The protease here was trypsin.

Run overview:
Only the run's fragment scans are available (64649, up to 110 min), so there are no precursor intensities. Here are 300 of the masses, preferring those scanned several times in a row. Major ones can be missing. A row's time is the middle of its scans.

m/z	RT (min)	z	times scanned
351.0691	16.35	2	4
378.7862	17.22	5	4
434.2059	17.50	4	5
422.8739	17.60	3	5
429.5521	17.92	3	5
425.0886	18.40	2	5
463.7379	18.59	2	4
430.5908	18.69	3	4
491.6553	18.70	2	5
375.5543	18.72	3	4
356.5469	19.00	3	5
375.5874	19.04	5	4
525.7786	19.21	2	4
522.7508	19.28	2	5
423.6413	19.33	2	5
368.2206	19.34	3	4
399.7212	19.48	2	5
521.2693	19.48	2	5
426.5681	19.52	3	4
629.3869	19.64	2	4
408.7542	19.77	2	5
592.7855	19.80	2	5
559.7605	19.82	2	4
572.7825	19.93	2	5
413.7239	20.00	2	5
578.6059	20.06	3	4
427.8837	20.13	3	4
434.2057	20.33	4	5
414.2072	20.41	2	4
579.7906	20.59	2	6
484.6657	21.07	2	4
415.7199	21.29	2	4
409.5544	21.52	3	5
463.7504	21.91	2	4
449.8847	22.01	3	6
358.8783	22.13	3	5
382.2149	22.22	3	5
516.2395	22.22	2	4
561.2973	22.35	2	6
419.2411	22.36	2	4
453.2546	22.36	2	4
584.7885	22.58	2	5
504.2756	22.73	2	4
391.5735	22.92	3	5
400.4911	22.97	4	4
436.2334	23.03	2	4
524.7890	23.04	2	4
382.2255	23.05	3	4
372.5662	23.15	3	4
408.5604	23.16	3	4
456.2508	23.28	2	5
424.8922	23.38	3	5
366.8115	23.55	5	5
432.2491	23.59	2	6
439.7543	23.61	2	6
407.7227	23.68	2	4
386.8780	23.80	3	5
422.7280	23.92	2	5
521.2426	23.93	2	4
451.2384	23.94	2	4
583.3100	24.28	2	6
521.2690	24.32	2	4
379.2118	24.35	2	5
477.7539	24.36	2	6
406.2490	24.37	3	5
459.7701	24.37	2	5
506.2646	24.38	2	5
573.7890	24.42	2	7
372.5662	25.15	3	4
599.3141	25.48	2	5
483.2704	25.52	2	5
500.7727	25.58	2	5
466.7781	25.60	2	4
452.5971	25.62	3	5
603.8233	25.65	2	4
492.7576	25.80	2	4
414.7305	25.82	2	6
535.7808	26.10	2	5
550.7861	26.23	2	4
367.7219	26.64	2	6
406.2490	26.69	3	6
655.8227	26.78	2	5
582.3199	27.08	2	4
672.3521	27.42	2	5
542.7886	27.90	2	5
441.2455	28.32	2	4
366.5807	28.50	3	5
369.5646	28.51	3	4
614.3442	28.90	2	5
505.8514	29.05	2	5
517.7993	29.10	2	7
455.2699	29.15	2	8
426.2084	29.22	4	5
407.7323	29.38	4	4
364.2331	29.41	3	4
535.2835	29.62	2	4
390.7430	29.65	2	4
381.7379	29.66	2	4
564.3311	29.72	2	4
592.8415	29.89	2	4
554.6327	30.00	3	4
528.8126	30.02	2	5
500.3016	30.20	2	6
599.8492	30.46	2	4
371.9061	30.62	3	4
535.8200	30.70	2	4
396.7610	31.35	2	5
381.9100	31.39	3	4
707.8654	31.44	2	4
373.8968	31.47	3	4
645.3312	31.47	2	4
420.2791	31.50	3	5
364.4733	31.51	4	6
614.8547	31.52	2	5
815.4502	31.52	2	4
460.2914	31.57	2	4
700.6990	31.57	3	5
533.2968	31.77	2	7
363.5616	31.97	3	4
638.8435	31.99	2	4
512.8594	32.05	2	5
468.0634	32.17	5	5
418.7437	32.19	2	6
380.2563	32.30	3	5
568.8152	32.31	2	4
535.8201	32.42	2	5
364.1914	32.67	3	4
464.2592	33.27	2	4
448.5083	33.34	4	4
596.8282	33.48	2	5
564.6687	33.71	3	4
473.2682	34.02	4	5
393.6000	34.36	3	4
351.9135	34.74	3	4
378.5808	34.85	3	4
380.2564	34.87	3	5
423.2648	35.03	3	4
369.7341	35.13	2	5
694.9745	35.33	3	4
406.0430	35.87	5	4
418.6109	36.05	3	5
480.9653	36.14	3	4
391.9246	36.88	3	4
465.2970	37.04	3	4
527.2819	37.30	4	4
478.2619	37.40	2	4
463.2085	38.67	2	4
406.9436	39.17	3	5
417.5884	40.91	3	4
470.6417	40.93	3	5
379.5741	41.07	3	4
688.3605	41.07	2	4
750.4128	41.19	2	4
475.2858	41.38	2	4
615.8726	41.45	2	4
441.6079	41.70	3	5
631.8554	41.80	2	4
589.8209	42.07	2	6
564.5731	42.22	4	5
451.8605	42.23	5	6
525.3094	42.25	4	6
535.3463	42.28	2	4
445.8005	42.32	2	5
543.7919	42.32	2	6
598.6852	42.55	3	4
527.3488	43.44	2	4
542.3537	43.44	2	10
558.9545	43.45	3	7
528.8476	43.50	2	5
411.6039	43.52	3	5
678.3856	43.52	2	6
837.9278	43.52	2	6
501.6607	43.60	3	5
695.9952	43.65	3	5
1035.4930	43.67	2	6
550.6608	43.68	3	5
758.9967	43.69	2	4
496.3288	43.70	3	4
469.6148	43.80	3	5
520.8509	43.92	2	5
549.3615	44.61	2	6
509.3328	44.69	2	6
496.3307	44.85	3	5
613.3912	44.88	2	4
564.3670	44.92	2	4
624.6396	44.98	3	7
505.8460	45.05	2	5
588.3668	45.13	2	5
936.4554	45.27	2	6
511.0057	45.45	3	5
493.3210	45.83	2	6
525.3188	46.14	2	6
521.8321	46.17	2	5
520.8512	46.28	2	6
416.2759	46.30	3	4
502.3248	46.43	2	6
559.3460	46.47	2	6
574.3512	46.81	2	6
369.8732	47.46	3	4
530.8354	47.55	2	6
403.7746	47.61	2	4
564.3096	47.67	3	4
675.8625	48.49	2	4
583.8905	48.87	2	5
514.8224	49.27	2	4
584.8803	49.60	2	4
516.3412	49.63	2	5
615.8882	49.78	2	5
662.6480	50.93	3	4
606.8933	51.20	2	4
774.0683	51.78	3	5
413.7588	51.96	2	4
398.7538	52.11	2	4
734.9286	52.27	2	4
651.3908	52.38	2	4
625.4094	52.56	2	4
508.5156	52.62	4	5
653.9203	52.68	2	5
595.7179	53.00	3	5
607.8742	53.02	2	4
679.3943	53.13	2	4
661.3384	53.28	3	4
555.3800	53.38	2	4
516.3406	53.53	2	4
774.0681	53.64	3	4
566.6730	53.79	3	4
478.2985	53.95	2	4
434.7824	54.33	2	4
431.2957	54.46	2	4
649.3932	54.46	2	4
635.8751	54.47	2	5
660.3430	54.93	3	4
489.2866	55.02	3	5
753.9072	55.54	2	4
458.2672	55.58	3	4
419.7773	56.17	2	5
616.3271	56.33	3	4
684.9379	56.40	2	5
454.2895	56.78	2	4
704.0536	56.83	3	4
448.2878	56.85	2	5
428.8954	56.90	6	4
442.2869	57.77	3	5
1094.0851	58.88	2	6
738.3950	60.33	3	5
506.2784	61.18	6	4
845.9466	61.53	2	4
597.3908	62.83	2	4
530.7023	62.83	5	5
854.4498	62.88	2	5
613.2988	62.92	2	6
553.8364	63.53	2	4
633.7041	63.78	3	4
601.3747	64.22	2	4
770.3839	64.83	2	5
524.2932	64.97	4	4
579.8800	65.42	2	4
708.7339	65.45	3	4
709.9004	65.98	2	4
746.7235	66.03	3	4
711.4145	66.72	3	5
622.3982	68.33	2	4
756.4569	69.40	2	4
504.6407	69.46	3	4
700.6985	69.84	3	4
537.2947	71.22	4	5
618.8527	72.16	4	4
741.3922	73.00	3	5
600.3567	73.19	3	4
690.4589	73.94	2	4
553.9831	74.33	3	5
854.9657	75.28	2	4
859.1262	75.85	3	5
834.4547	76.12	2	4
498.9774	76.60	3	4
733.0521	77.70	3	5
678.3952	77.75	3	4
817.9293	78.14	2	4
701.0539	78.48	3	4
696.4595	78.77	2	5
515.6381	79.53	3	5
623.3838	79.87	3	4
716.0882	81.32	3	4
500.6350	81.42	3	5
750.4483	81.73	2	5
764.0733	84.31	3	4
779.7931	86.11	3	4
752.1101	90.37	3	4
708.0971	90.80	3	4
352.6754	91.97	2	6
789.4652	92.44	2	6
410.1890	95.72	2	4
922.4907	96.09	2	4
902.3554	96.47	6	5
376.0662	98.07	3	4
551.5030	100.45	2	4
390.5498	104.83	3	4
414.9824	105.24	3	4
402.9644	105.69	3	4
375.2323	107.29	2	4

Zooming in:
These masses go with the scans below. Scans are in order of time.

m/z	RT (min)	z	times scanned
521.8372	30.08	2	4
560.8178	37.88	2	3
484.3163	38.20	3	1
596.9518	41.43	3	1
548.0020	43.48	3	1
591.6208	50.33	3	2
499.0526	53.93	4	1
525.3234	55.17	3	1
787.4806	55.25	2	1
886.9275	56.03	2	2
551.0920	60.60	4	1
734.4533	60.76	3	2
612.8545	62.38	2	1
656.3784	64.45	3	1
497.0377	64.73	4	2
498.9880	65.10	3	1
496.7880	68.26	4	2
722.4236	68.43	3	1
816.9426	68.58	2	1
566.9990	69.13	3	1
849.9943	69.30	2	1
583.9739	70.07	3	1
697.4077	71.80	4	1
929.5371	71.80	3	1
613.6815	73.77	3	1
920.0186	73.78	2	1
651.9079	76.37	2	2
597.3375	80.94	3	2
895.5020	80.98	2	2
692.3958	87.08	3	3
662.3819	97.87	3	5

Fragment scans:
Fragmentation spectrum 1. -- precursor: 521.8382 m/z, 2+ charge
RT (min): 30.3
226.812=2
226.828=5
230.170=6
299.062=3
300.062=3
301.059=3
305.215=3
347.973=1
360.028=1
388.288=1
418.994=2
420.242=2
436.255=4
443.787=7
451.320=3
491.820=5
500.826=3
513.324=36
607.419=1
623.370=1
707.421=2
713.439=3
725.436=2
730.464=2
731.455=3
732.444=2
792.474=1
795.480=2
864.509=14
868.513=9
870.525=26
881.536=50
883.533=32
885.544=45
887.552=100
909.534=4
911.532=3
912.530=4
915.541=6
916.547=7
First choice: no confident match

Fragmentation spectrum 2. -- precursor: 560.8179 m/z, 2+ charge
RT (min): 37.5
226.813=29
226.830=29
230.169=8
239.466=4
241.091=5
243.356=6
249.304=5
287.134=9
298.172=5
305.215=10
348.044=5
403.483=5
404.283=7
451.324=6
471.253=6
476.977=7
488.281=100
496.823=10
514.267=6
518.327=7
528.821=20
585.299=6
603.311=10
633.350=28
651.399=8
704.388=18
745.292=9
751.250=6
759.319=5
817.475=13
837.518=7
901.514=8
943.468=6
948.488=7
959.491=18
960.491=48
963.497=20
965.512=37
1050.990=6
First choice: (tmtpro)-VNN(deam)AIER
Probability correct: 0.99
Annotated peaks: y4 (488.281), y5 (603.311), b1 (404.283), b2 (518.327), b3 (633.350), b4 (704.388), b5 (817.475), y2-NH3 (287.134), y4-NH3 (471.253), y5-H2O (585.299), cleaved tag (305.215)

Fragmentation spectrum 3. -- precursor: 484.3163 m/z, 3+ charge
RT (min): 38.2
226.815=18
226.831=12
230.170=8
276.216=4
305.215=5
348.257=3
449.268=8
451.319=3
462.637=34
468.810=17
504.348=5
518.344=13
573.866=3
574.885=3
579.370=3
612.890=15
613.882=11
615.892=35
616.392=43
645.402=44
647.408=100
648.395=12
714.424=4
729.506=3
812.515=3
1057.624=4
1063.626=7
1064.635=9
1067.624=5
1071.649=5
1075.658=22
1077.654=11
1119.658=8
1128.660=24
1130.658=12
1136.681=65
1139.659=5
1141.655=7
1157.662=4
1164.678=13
First choice: (tmtpro)-K(tmtpro)AQVIQR
Probability correct: 0.85
Annotated peaks: y6 (714.424), b3++ (468.810), b4++ (518.344), b5++ (574.885), cleaved tag (305.215)

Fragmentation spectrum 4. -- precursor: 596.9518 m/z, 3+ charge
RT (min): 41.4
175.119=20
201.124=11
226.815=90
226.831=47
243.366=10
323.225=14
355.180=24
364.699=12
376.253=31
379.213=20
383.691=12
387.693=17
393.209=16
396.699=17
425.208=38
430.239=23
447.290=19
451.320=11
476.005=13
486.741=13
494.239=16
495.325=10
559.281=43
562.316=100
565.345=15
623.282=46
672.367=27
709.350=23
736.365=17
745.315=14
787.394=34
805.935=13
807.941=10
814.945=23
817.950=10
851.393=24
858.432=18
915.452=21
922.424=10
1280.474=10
First choice: (tmtpro)-AADM(ox)TGADIEAM(ox)TR
Probability correct: 0.99
Annotated peaks: y1 (175.119), y4 (494.239), y5 (623.282), y6 (736.365), y7 (851.393), y8 (922.424), b1 (376.253), b2 (447.290), b3 (562.316), b4 (709.350), y4-CH4SO (430.239), y5-CH4SO (559.281), y6-CH4SO (672.367), y7-CH4SO (787.394), y8-CH4SO (858.432), y9-CH4SO (915.452)

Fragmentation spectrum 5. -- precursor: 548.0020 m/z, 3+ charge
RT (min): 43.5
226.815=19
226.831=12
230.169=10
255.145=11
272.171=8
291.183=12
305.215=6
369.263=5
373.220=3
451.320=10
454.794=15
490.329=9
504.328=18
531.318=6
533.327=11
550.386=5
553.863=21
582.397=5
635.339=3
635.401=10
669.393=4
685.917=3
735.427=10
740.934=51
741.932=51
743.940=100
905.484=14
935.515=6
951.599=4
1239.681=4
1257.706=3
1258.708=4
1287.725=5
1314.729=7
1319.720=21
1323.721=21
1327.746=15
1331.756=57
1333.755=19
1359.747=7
First choice: (tmtpro)-K(tmtpro)GNVVYTPR
Probability correct: 0.99
Annotated peaks: y2 (272.171), y3 (373.220), y8 (905.484), b1++ (369.263), b3++ (454.794), b4++ (504.328), b5++ (553.863), b6++ (635.401), b7++ (685.917), y2-NH3 (255.145), cleaved tag (305.215)

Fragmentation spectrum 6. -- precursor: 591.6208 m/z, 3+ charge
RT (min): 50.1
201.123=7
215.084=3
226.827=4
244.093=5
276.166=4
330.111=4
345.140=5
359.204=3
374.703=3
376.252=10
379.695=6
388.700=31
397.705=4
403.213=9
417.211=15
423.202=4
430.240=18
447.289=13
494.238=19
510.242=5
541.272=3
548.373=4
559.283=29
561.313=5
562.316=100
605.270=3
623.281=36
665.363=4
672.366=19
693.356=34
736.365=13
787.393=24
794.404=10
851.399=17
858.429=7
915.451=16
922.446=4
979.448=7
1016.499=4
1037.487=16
Against scan 4, this peptide measures about 15.99 Da lighter. Recurring here: scan 4's b1, b2, b3, y4, y5, y6 and y7. Moved by the same mass: that scan's b4 to 693.356.
First choice: (tmtpro)-AADMTGADIEAM(ox)TR
Probability correct: 0.99
Annotated peaks: y2 (276.166), y3 (423.202), y4 (494.238), y5 (623.281), y6 (736.365), y7 (851.399), y9 (979.448), b1 (376.252), b2 (447.289), b3 (562.316), b4 (693.356), b5 (794.404), b8 (1037.487), y3-CH4SO (359.204), y4-CH4SO (430.240), y5-CH4SO (559.283), y5-H2O (605.270), y6-CH4SO (672.366), y7-CH4SO (787.393), y8-CH4SO (858.429), y9-CH4SO (915.451), y10-CH4SO (1016.499), a4 (665.363), int GAD (244.093), int TGAD (345.140)

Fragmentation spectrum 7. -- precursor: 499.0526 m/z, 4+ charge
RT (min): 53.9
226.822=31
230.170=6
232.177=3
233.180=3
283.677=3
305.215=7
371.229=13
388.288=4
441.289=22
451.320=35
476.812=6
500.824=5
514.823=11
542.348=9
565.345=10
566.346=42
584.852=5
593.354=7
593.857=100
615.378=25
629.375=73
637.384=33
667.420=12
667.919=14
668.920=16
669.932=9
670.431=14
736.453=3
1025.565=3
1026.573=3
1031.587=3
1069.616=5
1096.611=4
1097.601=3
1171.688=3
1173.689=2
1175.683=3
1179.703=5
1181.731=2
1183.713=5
First choice: (tmtpro)-K(tmtpro)GSFTGAVADK(tmtpro)
Probability correct: 0.99
Annotated peaks: y1 (451.320), y2 (566.346), y2++ (283.677), y3 (637.384), y4 (736.453), b3++ (441.289), b4++ (514.823), b5++ (565.345), b6++ (593.857), b7++ (629.375), b6-H2O++ (584.852), cleaved tag (305.215)

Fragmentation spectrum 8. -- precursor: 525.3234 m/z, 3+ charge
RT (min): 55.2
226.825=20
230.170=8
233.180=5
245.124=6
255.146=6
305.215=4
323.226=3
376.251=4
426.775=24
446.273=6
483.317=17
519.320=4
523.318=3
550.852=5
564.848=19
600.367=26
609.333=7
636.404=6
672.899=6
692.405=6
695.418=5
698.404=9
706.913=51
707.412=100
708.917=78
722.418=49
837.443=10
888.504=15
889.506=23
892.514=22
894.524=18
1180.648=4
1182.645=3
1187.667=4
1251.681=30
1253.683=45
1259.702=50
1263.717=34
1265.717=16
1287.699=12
First choice: (tmtpro)-K(tmtpro)DLYALSR
Probability correct: 0.99
Annotated peaks: y4 (446.273), y5 (609.333), y6 (722.418), y7 (837.443), b2++ (426.775), b3++ (483.317), b4++ (564.848), b5++ (600.367), y2-NH3 (245.124), parent-H2O+++ (519.320), cleaved tag (305.215)

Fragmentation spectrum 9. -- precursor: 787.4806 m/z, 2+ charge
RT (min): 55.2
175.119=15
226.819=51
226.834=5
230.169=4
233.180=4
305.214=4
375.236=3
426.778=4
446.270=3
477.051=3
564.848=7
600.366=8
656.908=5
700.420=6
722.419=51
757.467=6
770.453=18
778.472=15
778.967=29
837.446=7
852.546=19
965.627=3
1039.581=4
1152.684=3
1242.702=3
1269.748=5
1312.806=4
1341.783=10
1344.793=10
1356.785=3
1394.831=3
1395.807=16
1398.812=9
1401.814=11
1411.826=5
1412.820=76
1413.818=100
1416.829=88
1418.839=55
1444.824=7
The same neutral mass as scan 8, at another charge and at about the same time. Recurring here: that scan's b4++, b5++, y4, y6 and y7.
First choice: (tmtpro)-K(tmtpro)DLYALSR
Probability correct: 0.99
Annotated peaks: y1 (175.119), y3 (375.236), y4 (446.270), y6 (722.419), y7 (837.446), b2 (852.546), b3 (965.627), b4++ (564.848), b5++ (600.366), b6 (1312.806), b6++ (656.908), b7++ (700.420), parent-H2O++ (778.472), parent-NH3++ (778.967), cleaved tag (305.214)

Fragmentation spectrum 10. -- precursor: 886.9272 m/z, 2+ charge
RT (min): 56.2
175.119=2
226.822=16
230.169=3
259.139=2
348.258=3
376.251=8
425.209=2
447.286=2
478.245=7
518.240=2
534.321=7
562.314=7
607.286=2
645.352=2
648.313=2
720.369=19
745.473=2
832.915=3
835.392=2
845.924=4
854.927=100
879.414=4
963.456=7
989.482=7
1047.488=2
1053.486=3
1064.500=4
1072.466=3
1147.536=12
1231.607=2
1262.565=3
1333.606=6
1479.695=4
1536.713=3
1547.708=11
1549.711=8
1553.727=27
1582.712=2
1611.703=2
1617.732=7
Same neutral mass as scan 6, at another charge, but 6 min later. A modification may sit on another residue here, which would move the fragments between the two sites. Shared peaks include scan 6's b1, b2 and b3.
First choice: (tmtpro)-AADM(ox)TGADIEAMTR
Probability correct: 0.99
Annotated peaks: y1 (175.119), y4 (478.245), y5 (607.286), y6 (720.369), y7 (835.392), y9 (963.456), y10 (1064.500), b1 (376.251), b2 (447.286), b3 (562.314), b8 (1053.486), y2-NH3 (259.139), y11-CH4SO (1147.536), y12-CH4SO (1262.565), y13-CH4SO (1333.606), b4-CH4SO (645.352), b8-CH4SO (989.482), b10-CH4SO (1231.607), a1 (348.258), a3 (534.321), parent-CH4SO++ (854.927)

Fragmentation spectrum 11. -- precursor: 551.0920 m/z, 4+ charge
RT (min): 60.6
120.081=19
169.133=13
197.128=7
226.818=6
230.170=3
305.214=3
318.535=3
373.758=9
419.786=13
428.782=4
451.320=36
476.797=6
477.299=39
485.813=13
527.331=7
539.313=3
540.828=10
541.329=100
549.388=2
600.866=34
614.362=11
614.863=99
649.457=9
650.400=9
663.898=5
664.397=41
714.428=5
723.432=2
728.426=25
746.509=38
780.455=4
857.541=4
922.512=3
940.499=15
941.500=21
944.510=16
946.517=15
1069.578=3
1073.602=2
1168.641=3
First choice: (tmtpro)-TK(tmtpro)DQFVQPVVK(tmtpro)
Probability correct: 0.99
Annotated peaks: y1 (451.320), y3 (649.457), y4 (746.509), y4++ (373.758), b2++ (419.786), b3++ (477.299), b4++ (541.329), b5++ (614.863), b6++ (664.397), b7++ (728.426), y5-NH3 (857.541), int PV-CO (169.133), int PV (197.128), F immonium (120.081), cleaved tag (305.214)

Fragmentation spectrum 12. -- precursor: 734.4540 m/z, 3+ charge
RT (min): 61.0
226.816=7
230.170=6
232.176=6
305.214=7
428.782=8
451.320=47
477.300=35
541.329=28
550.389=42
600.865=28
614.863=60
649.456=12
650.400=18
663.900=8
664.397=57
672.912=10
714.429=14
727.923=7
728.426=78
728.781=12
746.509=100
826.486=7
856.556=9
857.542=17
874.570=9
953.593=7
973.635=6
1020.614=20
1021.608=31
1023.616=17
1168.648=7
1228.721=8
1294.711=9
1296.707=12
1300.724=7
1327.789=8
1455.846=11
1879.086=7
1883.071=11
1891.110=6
Same neutral mass as scan 11, in a different charge state and at about the same time. Recurring here: scan 11's b3++, b4++, b5++, b6++, b7++, y1, y3 and y4.
First choice: (tmtpro)-TK(tmtpro)DQFVQPVVK(tmtpro)
Probability correct: 0.99
Annotated peaks: y1 (451.320), y2 (550.389), y3 (649.456), y4 (746.509), y5 (874.570), y6 (973.635), b3 (953.593), b3++ (477.300), b4++ (541.329), b5 (1228.721), b5++ (614.863), b6 (1327.789), b6++ (664.397), b7 (1455.846), b7++ (728.426), b9++ (826.486), y5-NH3 (857.542), parent-NH3+++ (728.781), cleaved tag (305.214)

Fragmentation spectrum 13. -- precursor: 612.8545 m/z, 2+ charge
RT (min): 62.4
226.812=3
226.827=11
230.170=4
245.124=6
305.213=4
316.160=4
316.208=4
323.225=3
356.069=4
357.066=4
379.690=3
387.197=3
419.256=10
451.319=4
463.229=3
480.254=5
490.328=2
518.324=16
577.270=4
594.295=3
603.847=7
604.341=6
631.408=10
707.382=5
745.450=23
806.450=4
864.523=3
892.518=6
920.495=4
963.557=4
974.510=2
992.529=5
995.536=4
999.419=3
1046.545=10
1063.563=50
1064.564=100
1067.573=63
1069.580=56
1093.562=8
First choice: (tmtpro)-NVLNFASR
Probability correct: 0.99
Annotated peaks: y4 (480.254), y5 (594.295), y6 (707.382), y7 (806.450), b1 (419.256), b2 (518.324), b3 (631.408), b4 (745.450), b5 (892.518), b6 (963.557), y2-NH3 (245.124), y3-NH3 (316.160), y4-NH3 (463.229), y5-NH3 (577.270), a2 (490.328), a5 (864.523), parent-H2O++ (603.847), parent-NH3++ (604.341), cleaved tag (305.213)

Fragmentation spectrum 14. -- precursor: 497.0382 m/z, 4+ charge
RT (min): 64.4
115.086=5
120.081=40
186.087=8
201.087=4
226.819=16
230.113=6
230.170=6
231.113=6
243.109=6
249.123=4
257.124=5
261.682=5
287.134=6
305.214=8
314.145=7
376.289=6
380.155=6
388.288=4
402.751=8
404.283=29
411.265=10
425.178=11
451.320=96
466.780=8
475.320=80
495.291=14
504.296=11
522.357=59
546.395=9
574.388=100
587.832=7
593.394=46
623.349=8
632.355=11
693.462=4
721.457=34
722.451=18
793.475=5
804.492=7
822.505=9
First choice: (tmtpro)-VAVFTQGANAEAAK(tmtpro)
Probability correct: 0.99
Annotated peaks: y1 (451.320), y2 (522.357), y2++ (261.682), y3 (593.394), y5 (793.475), b1 (404.283), b2 (475.320), b3 (574.388), b4 (721.457), b5 (822.505), b5-H2O (804.492), a1 (376.289), a3 (546.395), a4 (693.462), int QG (186.087), int AE (201.087), int TQ (230.113), int FT-H2O (231.113), int GAN (243.109), int FT (249.123), int QGA (257.124), int TQG (287.134), int GANA (314.145), F immonium (120.081), cleaved tag (305.214)

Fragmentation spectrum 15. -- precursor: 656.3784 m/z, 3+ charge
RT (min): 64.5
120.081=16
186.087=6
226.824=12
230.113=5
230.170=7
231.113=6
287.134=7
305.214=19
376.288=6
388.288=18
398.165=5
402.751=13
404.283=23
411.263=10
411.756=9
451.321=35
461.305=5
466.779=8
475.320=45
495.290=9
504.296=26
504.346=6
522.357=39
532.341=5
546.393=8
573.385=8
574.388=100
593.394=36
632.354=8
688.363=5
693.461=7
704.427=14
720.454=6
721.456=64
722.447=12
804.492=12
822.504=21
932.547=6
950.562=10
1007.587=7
Compared with scan 14, this peptide measures about 18.01 Da lighter. The peaks in common include that scan's b1, b2, b3, b4, b5, y1, y2 and y3.
First choice: (tmtpro)-VAVFTQGANAE(-h2o)AAK(tmtpro)
Probability correct: 0.90
Annotated peaks: y1 (451.321), y2 (522.357), y3 (593.394), y4 (704.427), b1 (404.283), b2 (475.320), b3 (574.388), b4 (721.456), b5 (822.504), b6 (950.562), b7 (1007.587), y2-H2O (504.346), y11-H2O++ (688.363), b5-H2O (804.492), b6-H2O (932.547), a1 (376.288), a3 (546.393), a4 (693.461), int QG (186.087), int TQ (230.113), int TQG (287.134), F immonium (120.081), cleaved tag (305.214)

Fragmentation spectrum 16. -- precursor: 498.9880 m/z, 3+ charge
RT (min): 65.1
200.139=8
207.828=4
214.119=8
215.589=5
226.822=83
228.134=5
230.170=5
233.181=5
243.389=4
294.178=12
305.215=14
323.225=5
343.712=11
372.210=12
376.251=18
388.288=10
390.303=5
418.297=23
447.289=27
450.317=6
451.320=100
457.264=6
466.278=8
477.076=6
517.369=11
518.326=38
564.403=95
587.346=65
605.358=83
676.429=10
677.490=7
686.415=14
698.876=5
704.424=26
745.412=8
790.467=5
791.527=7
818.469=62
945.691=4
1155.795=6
First choice: (tmtpro)-AAASVNILK(tmtpro)
Probability correct: 0.99
Annotated peaks: y1 (451.320), y2 (564.403), y3 (677.490), y4 (791.527), b1 (376.251), b2 (447.289), b3 (518.326), b4 (605.358), b5 (704.424), b6 (818.469), b4-H2O (587.346), b5-H2O (686.415), a5 (676.429), int NI-CO (200.139), int VN (214.119), int NI (228.134), cleaved tag (305.215)

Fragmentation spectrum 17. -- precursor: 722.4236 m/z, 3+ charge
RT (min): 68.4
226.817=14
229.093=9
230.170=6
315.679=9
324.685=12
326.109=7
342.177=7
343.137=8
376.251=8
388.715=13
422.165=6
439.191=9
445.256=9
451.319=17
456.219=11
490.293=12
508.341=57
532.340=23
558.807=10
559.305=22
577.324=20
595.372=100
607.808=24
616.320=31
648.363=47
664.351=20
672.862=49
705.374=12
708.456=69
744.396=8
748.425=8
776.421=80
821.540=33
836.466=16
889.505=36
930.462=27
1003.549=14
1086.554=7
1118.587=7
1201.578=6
First choice: (tmtpro)-ANSAQLNNNLLLSGK(tmtpro)
Probability correct: 0.99
Annotated peaks: y1 (451.319), y2 (508.341), y3 (595.372), y4 (708.456), y5 (821.540), b1 (376.251), b2 (490.293), b3 (577.324), b4 (648.363), b5 (776.421), b6 (889.505), b7 (1003.549), a5 (748.425), int NN (229.093), int LNN (342.177), int NNN (343.137), int LNNN (456.219)

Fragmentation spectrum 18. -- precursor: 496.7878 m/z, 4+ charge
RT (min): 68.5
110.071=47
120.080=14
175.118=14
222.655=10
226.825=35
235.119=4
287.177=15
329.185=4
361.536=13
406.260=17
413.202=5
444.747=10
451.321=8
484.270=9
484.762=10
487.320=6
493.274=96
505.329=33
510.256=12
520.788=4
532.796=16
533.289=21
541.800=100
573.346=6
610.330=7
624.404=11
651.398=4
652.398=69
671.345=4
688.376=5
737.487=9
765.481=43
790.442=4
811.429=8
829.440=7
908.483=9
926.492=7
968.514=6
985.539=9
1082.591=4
First choice: (tmtpro)-TVFIHPPSIDELRR
Probability correct: 0.99
Annotated peaks: y1 (175.118), y3++ (222.655), y4 (573.346), y4++ (287.177), y5 (688.376), y7++ (444.747), y8 (985.539), y8++ (493.274), y8+++ (329.185), y9 (1082.591), y9++ (541.800), y9+++ (361.536), y10++ (610.330), b1 (406.260), b2 (505.329), b3 (652.398), b4 (765.481), y5-NH3 (671.345), y8-NH3 (968.514), y8-H2O++ (484.270), y8-NH3++ (484.762), y9-H2O++ (532.796), y9-NH3++ (533.289), b2-H2O (487.320), a3 (624.404), a4 (737.487), int HP (235.119), int PSID (413.202), int PPSID (510.256), H immonium (110.071), F immonium (120.080)

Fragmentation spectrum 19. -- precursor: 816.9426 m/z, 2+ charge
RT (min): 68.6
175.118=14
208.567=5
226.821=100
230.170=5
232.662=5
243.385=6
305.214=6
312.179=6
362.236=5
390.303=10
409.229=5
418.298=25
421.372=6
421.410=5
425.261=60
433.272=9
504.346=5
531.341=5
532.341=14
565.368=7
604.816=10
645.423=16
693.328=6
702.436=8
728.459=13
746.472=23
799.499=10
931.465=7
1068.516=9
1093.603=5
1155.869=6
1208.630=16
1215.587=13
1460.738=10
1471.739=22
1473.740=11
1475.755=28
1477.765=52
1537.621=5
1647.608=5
First choice: (tmtpro)-LFHDYLDLHR
Probability correct: 0.99
Annotated peaks: y1 (175.118), y2 (312.179), y3 (425.261), y7 (931.465), y8 (1068.516), y9 (1215.587), b1 (418.298), b2 (565.368), b6 (1093.603), b7 (1208.630), b7++ (604.816), a1 (390.303), cleaved tag (305.214)

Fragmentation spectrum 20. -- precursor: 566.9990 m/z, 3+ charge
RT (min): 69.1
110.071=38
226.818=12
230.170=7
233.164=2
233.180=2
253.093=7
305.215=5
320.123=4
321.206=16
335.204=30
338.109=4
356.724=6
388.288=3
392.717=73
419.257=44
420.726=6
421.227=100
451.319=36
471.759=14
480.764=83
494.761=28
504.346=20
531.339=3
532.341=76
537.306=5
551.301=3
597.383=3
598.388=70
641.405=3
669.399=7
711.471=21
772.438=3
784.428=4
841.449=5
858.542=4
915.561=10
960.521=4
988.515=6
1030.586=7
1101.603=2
First choice: (tmtpro)-NIHDGFIFK(tmtpro)
Probability correct: 0.99
Annotated peaks: y1 (451.319), y2 (598.388), y3 (711.471), y4 (858.542), y5 (915.561), y6 (1030.586), b1 (419.257), b2 (532.341), b3 (669.399), b3++ (335.204), b4 (784.428), b4++ (392.717), b5 (841.449), b5++ (421.227), b6 (988.515), b6++ (494.761), b7 (1101.603), b7++ (551.301), a2 (504.346), a3 (641.405), a6 (960.521), int HD (253.093), int DGF (320.123), H immonium (110.071), cleaved tag (305.215)

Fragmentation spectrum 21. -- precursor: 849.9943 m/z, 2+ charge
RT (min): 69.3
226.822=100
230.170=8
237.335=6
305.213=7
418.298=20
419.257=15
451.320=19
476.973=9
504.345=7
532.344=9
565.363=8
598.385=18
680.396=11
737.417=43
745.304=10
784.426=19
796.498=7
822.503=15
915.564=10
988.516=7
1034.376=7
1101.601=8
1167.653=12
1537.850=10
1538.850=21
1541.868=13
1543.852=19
Same neutral mass as scan 20, in a different charge state and at about the same time. Recurring here: that scan's b1, b2, b4, b6, b7, y1, y2 and y5.
First choice: (tmtpro)-NIHDGFIFK(tmtpro)
Probability correct: 0.99
Annotated peaks: y1 (451.320), y2 (598.385), y5 (915.564), y7 (1167.653), b1 (419.257), b2 (532.344), b4 (784.426), b6 (988.516), b7 (1101.601), a2 (504.345), cleaved tag (305.213)

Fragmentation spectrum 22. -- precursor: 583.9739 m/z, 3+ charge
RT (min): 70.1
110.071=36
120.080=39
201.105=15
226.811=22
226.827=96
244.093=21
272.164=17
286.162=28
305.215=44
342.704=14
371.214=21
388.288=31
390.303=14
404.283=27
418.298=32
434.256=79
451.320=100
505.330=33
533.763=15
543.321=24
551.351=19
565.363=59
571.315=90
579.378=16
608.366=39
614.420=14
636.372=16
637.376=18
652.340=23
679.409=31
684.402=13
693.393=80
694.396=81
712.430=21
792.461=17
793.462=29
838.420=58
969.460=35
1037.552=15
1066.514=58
First choice: (tmtpro)-EHLPMWNSLYR
Probability correct: 0.99
Annotated peaks: y5 (652.340), y6 (838.420), y7 (969.460), y8 (1066.514), y8++ (533.763), b1 (434.256), b2 (571.315), b2++ (286.162), b3 (684.402), b3++ (342.704), a2 (543.321), H immonium (110.071), cleaved tag (305.215)
Likely interfering peptide: (tmtpro)-LSMGVQDFNK(tmtpro) (3+, m/z 583.00): y1 (451.320), b2 (505.330), y2 (565.363), b3 (636.372), b4 (693.393), y3 (712.430), b5 (792.461)

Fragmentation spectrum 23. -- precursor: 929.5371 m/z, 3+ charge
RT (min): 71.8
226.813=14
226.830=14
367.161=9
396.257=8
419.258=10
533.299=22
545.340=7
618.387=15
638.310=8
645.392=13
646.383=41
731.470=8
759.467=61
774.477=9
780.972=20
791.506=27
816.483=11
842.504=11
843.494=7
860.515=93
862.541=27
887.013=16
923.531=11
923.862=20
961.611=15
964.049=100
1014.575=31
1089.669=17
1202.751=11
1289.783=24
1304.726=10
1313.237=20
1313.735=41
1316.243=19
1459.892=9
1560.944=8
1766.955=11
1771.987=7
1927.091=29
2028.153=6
First choice: (tmtpro)-NNLLTPGPDTGISLQVAPSK(tmtpro)R
Probability correct: 0.99
Annotated peaks: y4 (791.506), y4++ (396.257), y5 (862.541), y6 (961.611), y7 (1089.669), y7++ (545.340), y8 (1202.751), y9 (1289.783), y9++ (645.392), y11 (1459.892), y12 (1560.944), y12++ (780.972), y14++ (887.013), y16 (1927.091), y16++ (964.049), y17 (2028.153), b1 (419.258), b2 (533.299), b3 (646.383), b4 (759.467), b5 (860.515), y4-NH3 (774.477), b5-H2O (842.504), b5-NH3 (843.494), a3 (618.387), a4 (731.470), parent-H2O+++ (923.531), parent-NH3+++ (923.862), int PGPD (367.161)

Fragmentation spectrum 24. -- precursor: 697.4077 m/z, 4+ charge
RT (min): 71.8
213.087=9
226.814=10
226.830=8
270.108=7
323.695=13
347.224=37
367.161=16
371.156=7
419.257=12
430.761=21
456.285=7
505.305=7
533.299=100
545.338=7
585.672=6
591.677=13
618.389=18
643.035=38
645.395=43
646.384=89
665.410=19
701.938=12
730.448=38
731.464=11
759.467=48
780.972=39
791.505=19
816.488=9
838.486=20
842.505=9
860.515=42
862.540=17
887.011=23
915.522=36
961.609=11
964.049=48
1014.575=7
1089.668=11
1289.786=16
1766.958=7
Same neutral mass as scan 23, at another charge and at about the same time. Recurring here: that scan's y6, y7, y7++, y9, y9++, y12++, y14++ and y16++.
First choice: (tmtpro)-NNLLTPGPDTGISLQVAPSK(tmtpro)R
Probability correct: 0.99
Annotated peaks: y4 (791.505), y5 (862.540), y6 (961.609), y7 (1089.668), y7++ (545.338), y9 (1289.786), y9++ (645.395), y10++ (701.938), y11++ (730.448), y12++ (780.972), y13++ (838.486), y14++ (887.011), y14+++ (591.677), y15++ (915.522), y16++ (964.049), y16+++ (643.035), b1 (419.257), b2 (533.299), b3 (646.384), b4 (759.467), b5 (860.515), b5-H2O (842.505), a2 (505.305), a3 (618.389), int PD (213.087), int GPD (270.108), int PGPD (367.161), int GPDT (371.156)

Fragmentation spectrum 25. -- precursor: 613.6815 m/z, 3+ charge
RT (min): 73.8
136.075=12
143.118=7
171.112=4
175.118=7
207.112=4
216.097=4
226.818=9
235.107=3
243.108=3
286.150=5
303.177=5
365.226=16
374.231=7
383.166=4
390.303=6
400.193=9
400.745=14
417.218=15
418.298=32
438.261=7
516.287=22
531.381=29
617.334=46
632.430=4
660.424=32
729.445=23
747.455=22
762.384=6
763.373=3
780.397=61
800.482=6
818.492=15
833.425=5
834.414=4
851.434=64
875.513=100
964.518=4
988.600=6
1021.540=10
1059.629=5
First choice: (tmtpro)-LLESAGIAYTVNQR
Probability correct: 0.99
Annotated peaks: y1 (175.118), y2 (303.177), y3 (417.218), y4 (516.287), y5 (617.334), y6 (780.397), y7 (851.434), y8 (964.518), y9 (1021.540), b1 (418.298), b2 (531.381), b3 (660.424), b4 (747.455), b5 (818.492), b6 (875.513), b7 (988.600), b8 (1059.629), y2-NH3 (286.150), y3-NH3 (400.193), y6-H2O (762.384), y6-NH3 (763.373), y7-H2O (833.425), y7-NH3 (834.414), b4-H2O (729.445), b5-H2O (800.482), a1 (390.303), a3 (632.430), int GI-CO (143.118), int GI (171.112), int AY-CO (207.112), int SAG (216.097), int AY (235.107), int NQ (243.108), Y immonium (136.075)

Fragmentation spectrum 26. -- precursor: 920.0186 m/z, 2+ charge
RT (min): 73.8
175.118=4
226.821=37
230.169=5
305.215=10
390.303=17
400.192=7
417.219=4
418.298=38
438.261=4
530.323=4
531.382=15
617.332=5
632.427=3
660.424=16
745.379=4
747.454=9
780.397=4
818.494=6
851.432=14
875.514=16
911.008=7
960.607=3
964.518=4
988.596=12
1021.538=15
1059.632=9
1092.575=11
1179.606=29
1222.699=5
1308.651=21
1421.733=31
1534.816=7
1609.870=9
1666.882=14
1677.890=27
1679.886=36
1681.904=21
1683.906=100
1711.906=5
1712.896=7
Same neutral mass as scan 25, at another charge and at about the same time. Recurring here: that scan's b8, y1, y3, y5, y6, y7, y8 and y9.
First choice: (tmtpro)-LLESAGIAYTVNQR
Probability correct: 0.99
Annotated peaks: y1 (175.118), y3 (417.219), y5 (617.332), y6 (780.397), y7 (851.432), y8 (964.518), y9 (1021.538), y10 (1092.575), y11 (1179.606), y12 (1308.651), y13 (1421.733), b1 (418.298), b2 (531.382), b3 (660.424), b4 (747.454), b5 (818.494), b6 (875.514), b7 (988.596), b8 (1059.632), b9 (1222.699), y3-NH3 (400.192), a1 (390.303), a3 (632.427), a7 (960.607), parent-H2O++ (911.008), cleaved tag (305.215)

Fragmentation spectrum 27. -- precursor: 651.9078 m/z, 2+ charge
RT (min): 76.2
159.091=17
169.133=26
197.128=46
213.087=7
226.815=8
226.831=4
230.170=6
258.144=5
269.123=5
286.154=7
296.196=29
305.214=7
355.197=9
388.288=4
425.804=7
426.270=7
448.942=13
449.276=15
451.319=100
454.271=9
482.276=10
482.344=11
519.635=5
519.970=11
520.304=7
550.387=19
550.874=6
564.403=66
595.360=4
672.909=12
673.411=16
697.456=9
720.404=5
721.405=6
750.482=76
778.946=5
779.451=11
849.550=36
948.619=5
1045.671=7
First choice: TGVPVVWIK(tmtpro)
Probability correct: 0.99
Annotated peaks: y1 (451.319), y2 (564.403), y3 (750.482), y4 (849.550), y5 (948.619), y6 (1045.671), b3 (258.144), b4 (355.197), b7-H2O (721.405), int VP-CO (169.133), int VP (197.128), int VW (286.154), int VPV (296.196), int PVVW (482.276), int PVVWI (595.360), W immonium (159.091), cleaved tag (305.214)

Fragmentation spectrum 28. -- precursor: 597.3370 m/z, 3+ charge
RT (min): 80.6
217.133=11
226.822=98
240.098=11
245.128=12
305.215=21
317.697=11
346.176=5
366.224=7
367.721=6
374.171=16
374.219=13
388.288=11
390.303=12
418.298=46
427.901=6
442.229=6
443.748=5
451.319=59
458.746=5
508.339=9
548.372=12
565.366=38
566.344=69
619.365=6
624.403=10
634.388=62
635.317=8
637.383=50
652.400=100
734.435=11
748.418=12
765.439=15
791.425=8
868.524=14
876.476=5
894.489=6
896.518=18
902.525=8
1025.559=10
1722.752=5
First choice: (tmtpro)-IFSPFEQADK(tmtpro)
Probability correct: 0.99
Annotated peaks: y1 (451.319), y2 (566.344), y3 (637.383), y4 (765.439), y5 (894.489), b1 (418.298), b2 (565.366), b3 (652.400), b5 (896.518), b6 (1025.559), y4-NH3 (748.418), y4-H2O++ (374.219), y5-H2O (876.476), b3-H2O (634.388), a1 (390.303), a3 (624.403), a5 (868.524), int PF-CO (217.133), int PF (245.128), int PFE (374.171), cleaved tag (305.215)

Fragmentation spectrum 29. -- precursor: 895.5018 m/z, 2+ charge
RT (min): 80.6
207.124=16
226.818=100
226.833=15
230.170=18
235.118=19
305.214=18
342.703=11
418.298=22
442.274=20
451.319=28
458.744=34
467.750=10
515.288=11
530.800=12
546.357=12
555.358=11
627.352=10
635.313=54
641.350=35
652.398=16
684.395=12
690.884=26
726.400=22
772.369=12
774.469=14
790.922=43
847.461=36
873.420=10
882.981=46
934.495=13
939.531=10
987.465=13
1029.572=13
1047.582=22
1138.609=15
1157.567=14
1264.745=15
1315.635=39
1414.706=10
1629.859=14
Same neutral mass as scan 28, in a different charge state and at about the same time. The peaks in common include scan 28's b1, b3 and y1.
First choice: (tmtpro)-IFSPFEQADK(tmtpro)
Probability correct: 0.90
Annotated peaks: y1 (451.319), y7 (1138.609), b1 (418.298), b3 (652.398), cleaved tag (305.214)
Likely interfering peptide: (tmtpro)-HIEYSLPHVAELALGGTAVGTGLNTHPEYAR (4+, m/z 895.22): b2 (555.358), y5 (635.313), y6 (772.369), b4 (847.461), y7 (873.420), b5 (934.495), y8 (987.465), b6 (1047.582), y10 (1157.567), y12 (1315.635), y13 (1414.706)

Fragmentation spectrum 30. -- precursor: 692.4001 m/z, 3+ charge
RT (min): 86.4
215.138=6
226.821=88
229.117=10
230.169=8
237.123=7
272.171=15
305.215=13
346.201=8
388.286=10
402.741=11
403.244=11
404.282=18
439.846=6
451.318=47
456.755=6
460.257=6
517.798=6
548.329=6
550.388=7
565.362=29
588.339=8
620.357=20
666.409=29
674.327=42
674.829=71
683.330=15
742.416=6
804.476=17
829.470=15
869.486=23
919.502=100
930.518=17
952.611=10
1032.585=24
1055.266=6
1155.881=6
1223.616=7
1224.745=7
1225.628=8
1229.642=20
First choice: (tmtpro)-VSQ(deam)ALDILTYTNK(tmtpro)
Probability correct: 0.95
Annotated peaks: y1 (451.318), y2 (565.362), y3 (666.409), y4 (829.470), y5 (930.518), b1 (404.282), b3 (620.357), b5 (804.476), b6 (919.502), b7 (1032.585), y5-H2O++ (456.755), int LT (215.138), int LD (229.117), cleaved tag (305.215)

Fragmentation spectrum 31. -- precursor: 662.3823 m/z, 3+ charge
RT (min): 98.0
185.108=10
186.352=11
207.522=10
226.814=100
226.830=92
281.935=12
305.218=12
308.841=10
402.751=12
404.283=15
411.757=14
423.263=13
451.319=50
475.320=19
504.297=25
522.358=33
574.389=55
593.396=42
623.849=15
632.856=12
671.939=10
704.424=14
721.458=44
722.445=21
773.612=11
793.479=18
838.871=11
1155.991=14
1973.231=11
Same neutral mass as scan 14, at another charge, but 34 min later. The peaks in common include that scan's b1, b2, b3, b4, y1, y2, y3 and y5.
First choice: (tmtpro)-VAVFTQGANAEAAK(tmtpro)
Probability correct: 0.99
Annotated peaks: y1 (451.319), y2 (522.358), y3 (593.396), y4 (722.445), y5 (793.479), b1 (404.283), b2 (475.320), b3 (574.389), b4 (721.458), y4-H2O (704.424)

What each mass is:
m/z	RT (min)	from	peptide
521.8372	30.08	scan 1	no label
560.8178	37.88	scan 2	(tmtpro)-VNN(deam)AIER
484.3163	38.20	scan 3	(tmtpro)-K(tmtpro)AQVIQR
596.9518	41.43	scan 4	(tmtpro)-AADM(ox)TGADIEAM(ox)TR
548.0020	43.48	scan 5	(tmtpro)-K(tmtpro)GNVVYTPR
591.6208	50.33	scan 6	(tmtpro)-AADMTGADIEAM(ox)TR
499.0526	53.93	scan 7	(tmtpro)-K(tmtpro)GSFTGAVADK(tmtpro)
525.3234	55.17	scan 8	(tmtpro)-K(tmtpro)DLYALSR
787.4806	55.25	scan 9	(tmtpro)-K(tmtpro)DLYALSR
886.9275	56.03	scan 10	(tmtpro)-AADM(ox)TGADIEAMTR
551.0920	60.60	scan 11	(tmtpro)-TK(tmtpro)DQFVQPVVK(tmtpro)
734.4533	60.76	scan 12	(tmtpro)-TK(tmtpro)DQFVQPVVK(tmtpro)
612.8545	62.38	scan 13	(tmtpro)-NVLNFASR
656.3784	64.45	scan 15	(tmtpro)-VAVFTQGANAE(-h2o)AAK(tmtpro)
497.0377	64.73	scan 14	(tmtpro)-VAVFTQGANAEAAK(tmtpro)
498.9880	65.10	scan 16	(tmtpro)-AAASVNILK(tmtpro)
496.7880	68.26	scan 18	(tmtpro)-TVFIHPPSIDELRR
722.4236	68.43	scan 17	(tmtpro)-ANSAQLNNNLLLSGK(tmtpro)
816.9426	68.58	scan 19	(tmtpro)-LFHDYLDLHR
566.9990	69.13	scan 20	(tmtpro)-NIHDGFIFK(tmtpro)
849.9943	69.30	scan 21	(tmtpro)-NIHDGFIFK(tmtpro)
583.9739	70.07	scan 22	(tmtpro)-EHLPMWNSLYR
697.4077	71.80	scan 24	(tmtpro)-NNLLTPGPDTGISLQVAPSK(tmtpro)R
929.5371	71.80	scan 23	(tmtpro)-NNLLTPGPDTGISLQVAPSK(tmtpro)R
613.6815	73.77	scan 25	(tmtpro)-LLESAGIAYTVNQR
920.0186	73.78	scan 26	(tmtpro)-LLESAGIAYTVNQR
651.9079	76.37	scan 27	TGVPVVWIK(tmtpro)
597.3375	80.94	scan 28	(tmtpro)-IFSPFEQADK(tmtpro)
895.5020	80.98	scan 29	(tmtpro)-IFSPFEQADK(tmtpro)
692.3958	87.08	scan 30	(tmtpro)-VSQ(deam)ALDILTYTNK(tmtpro)
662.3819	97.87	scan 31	(tmtpro)-VAVFTQGANAEAAK(tmtpro)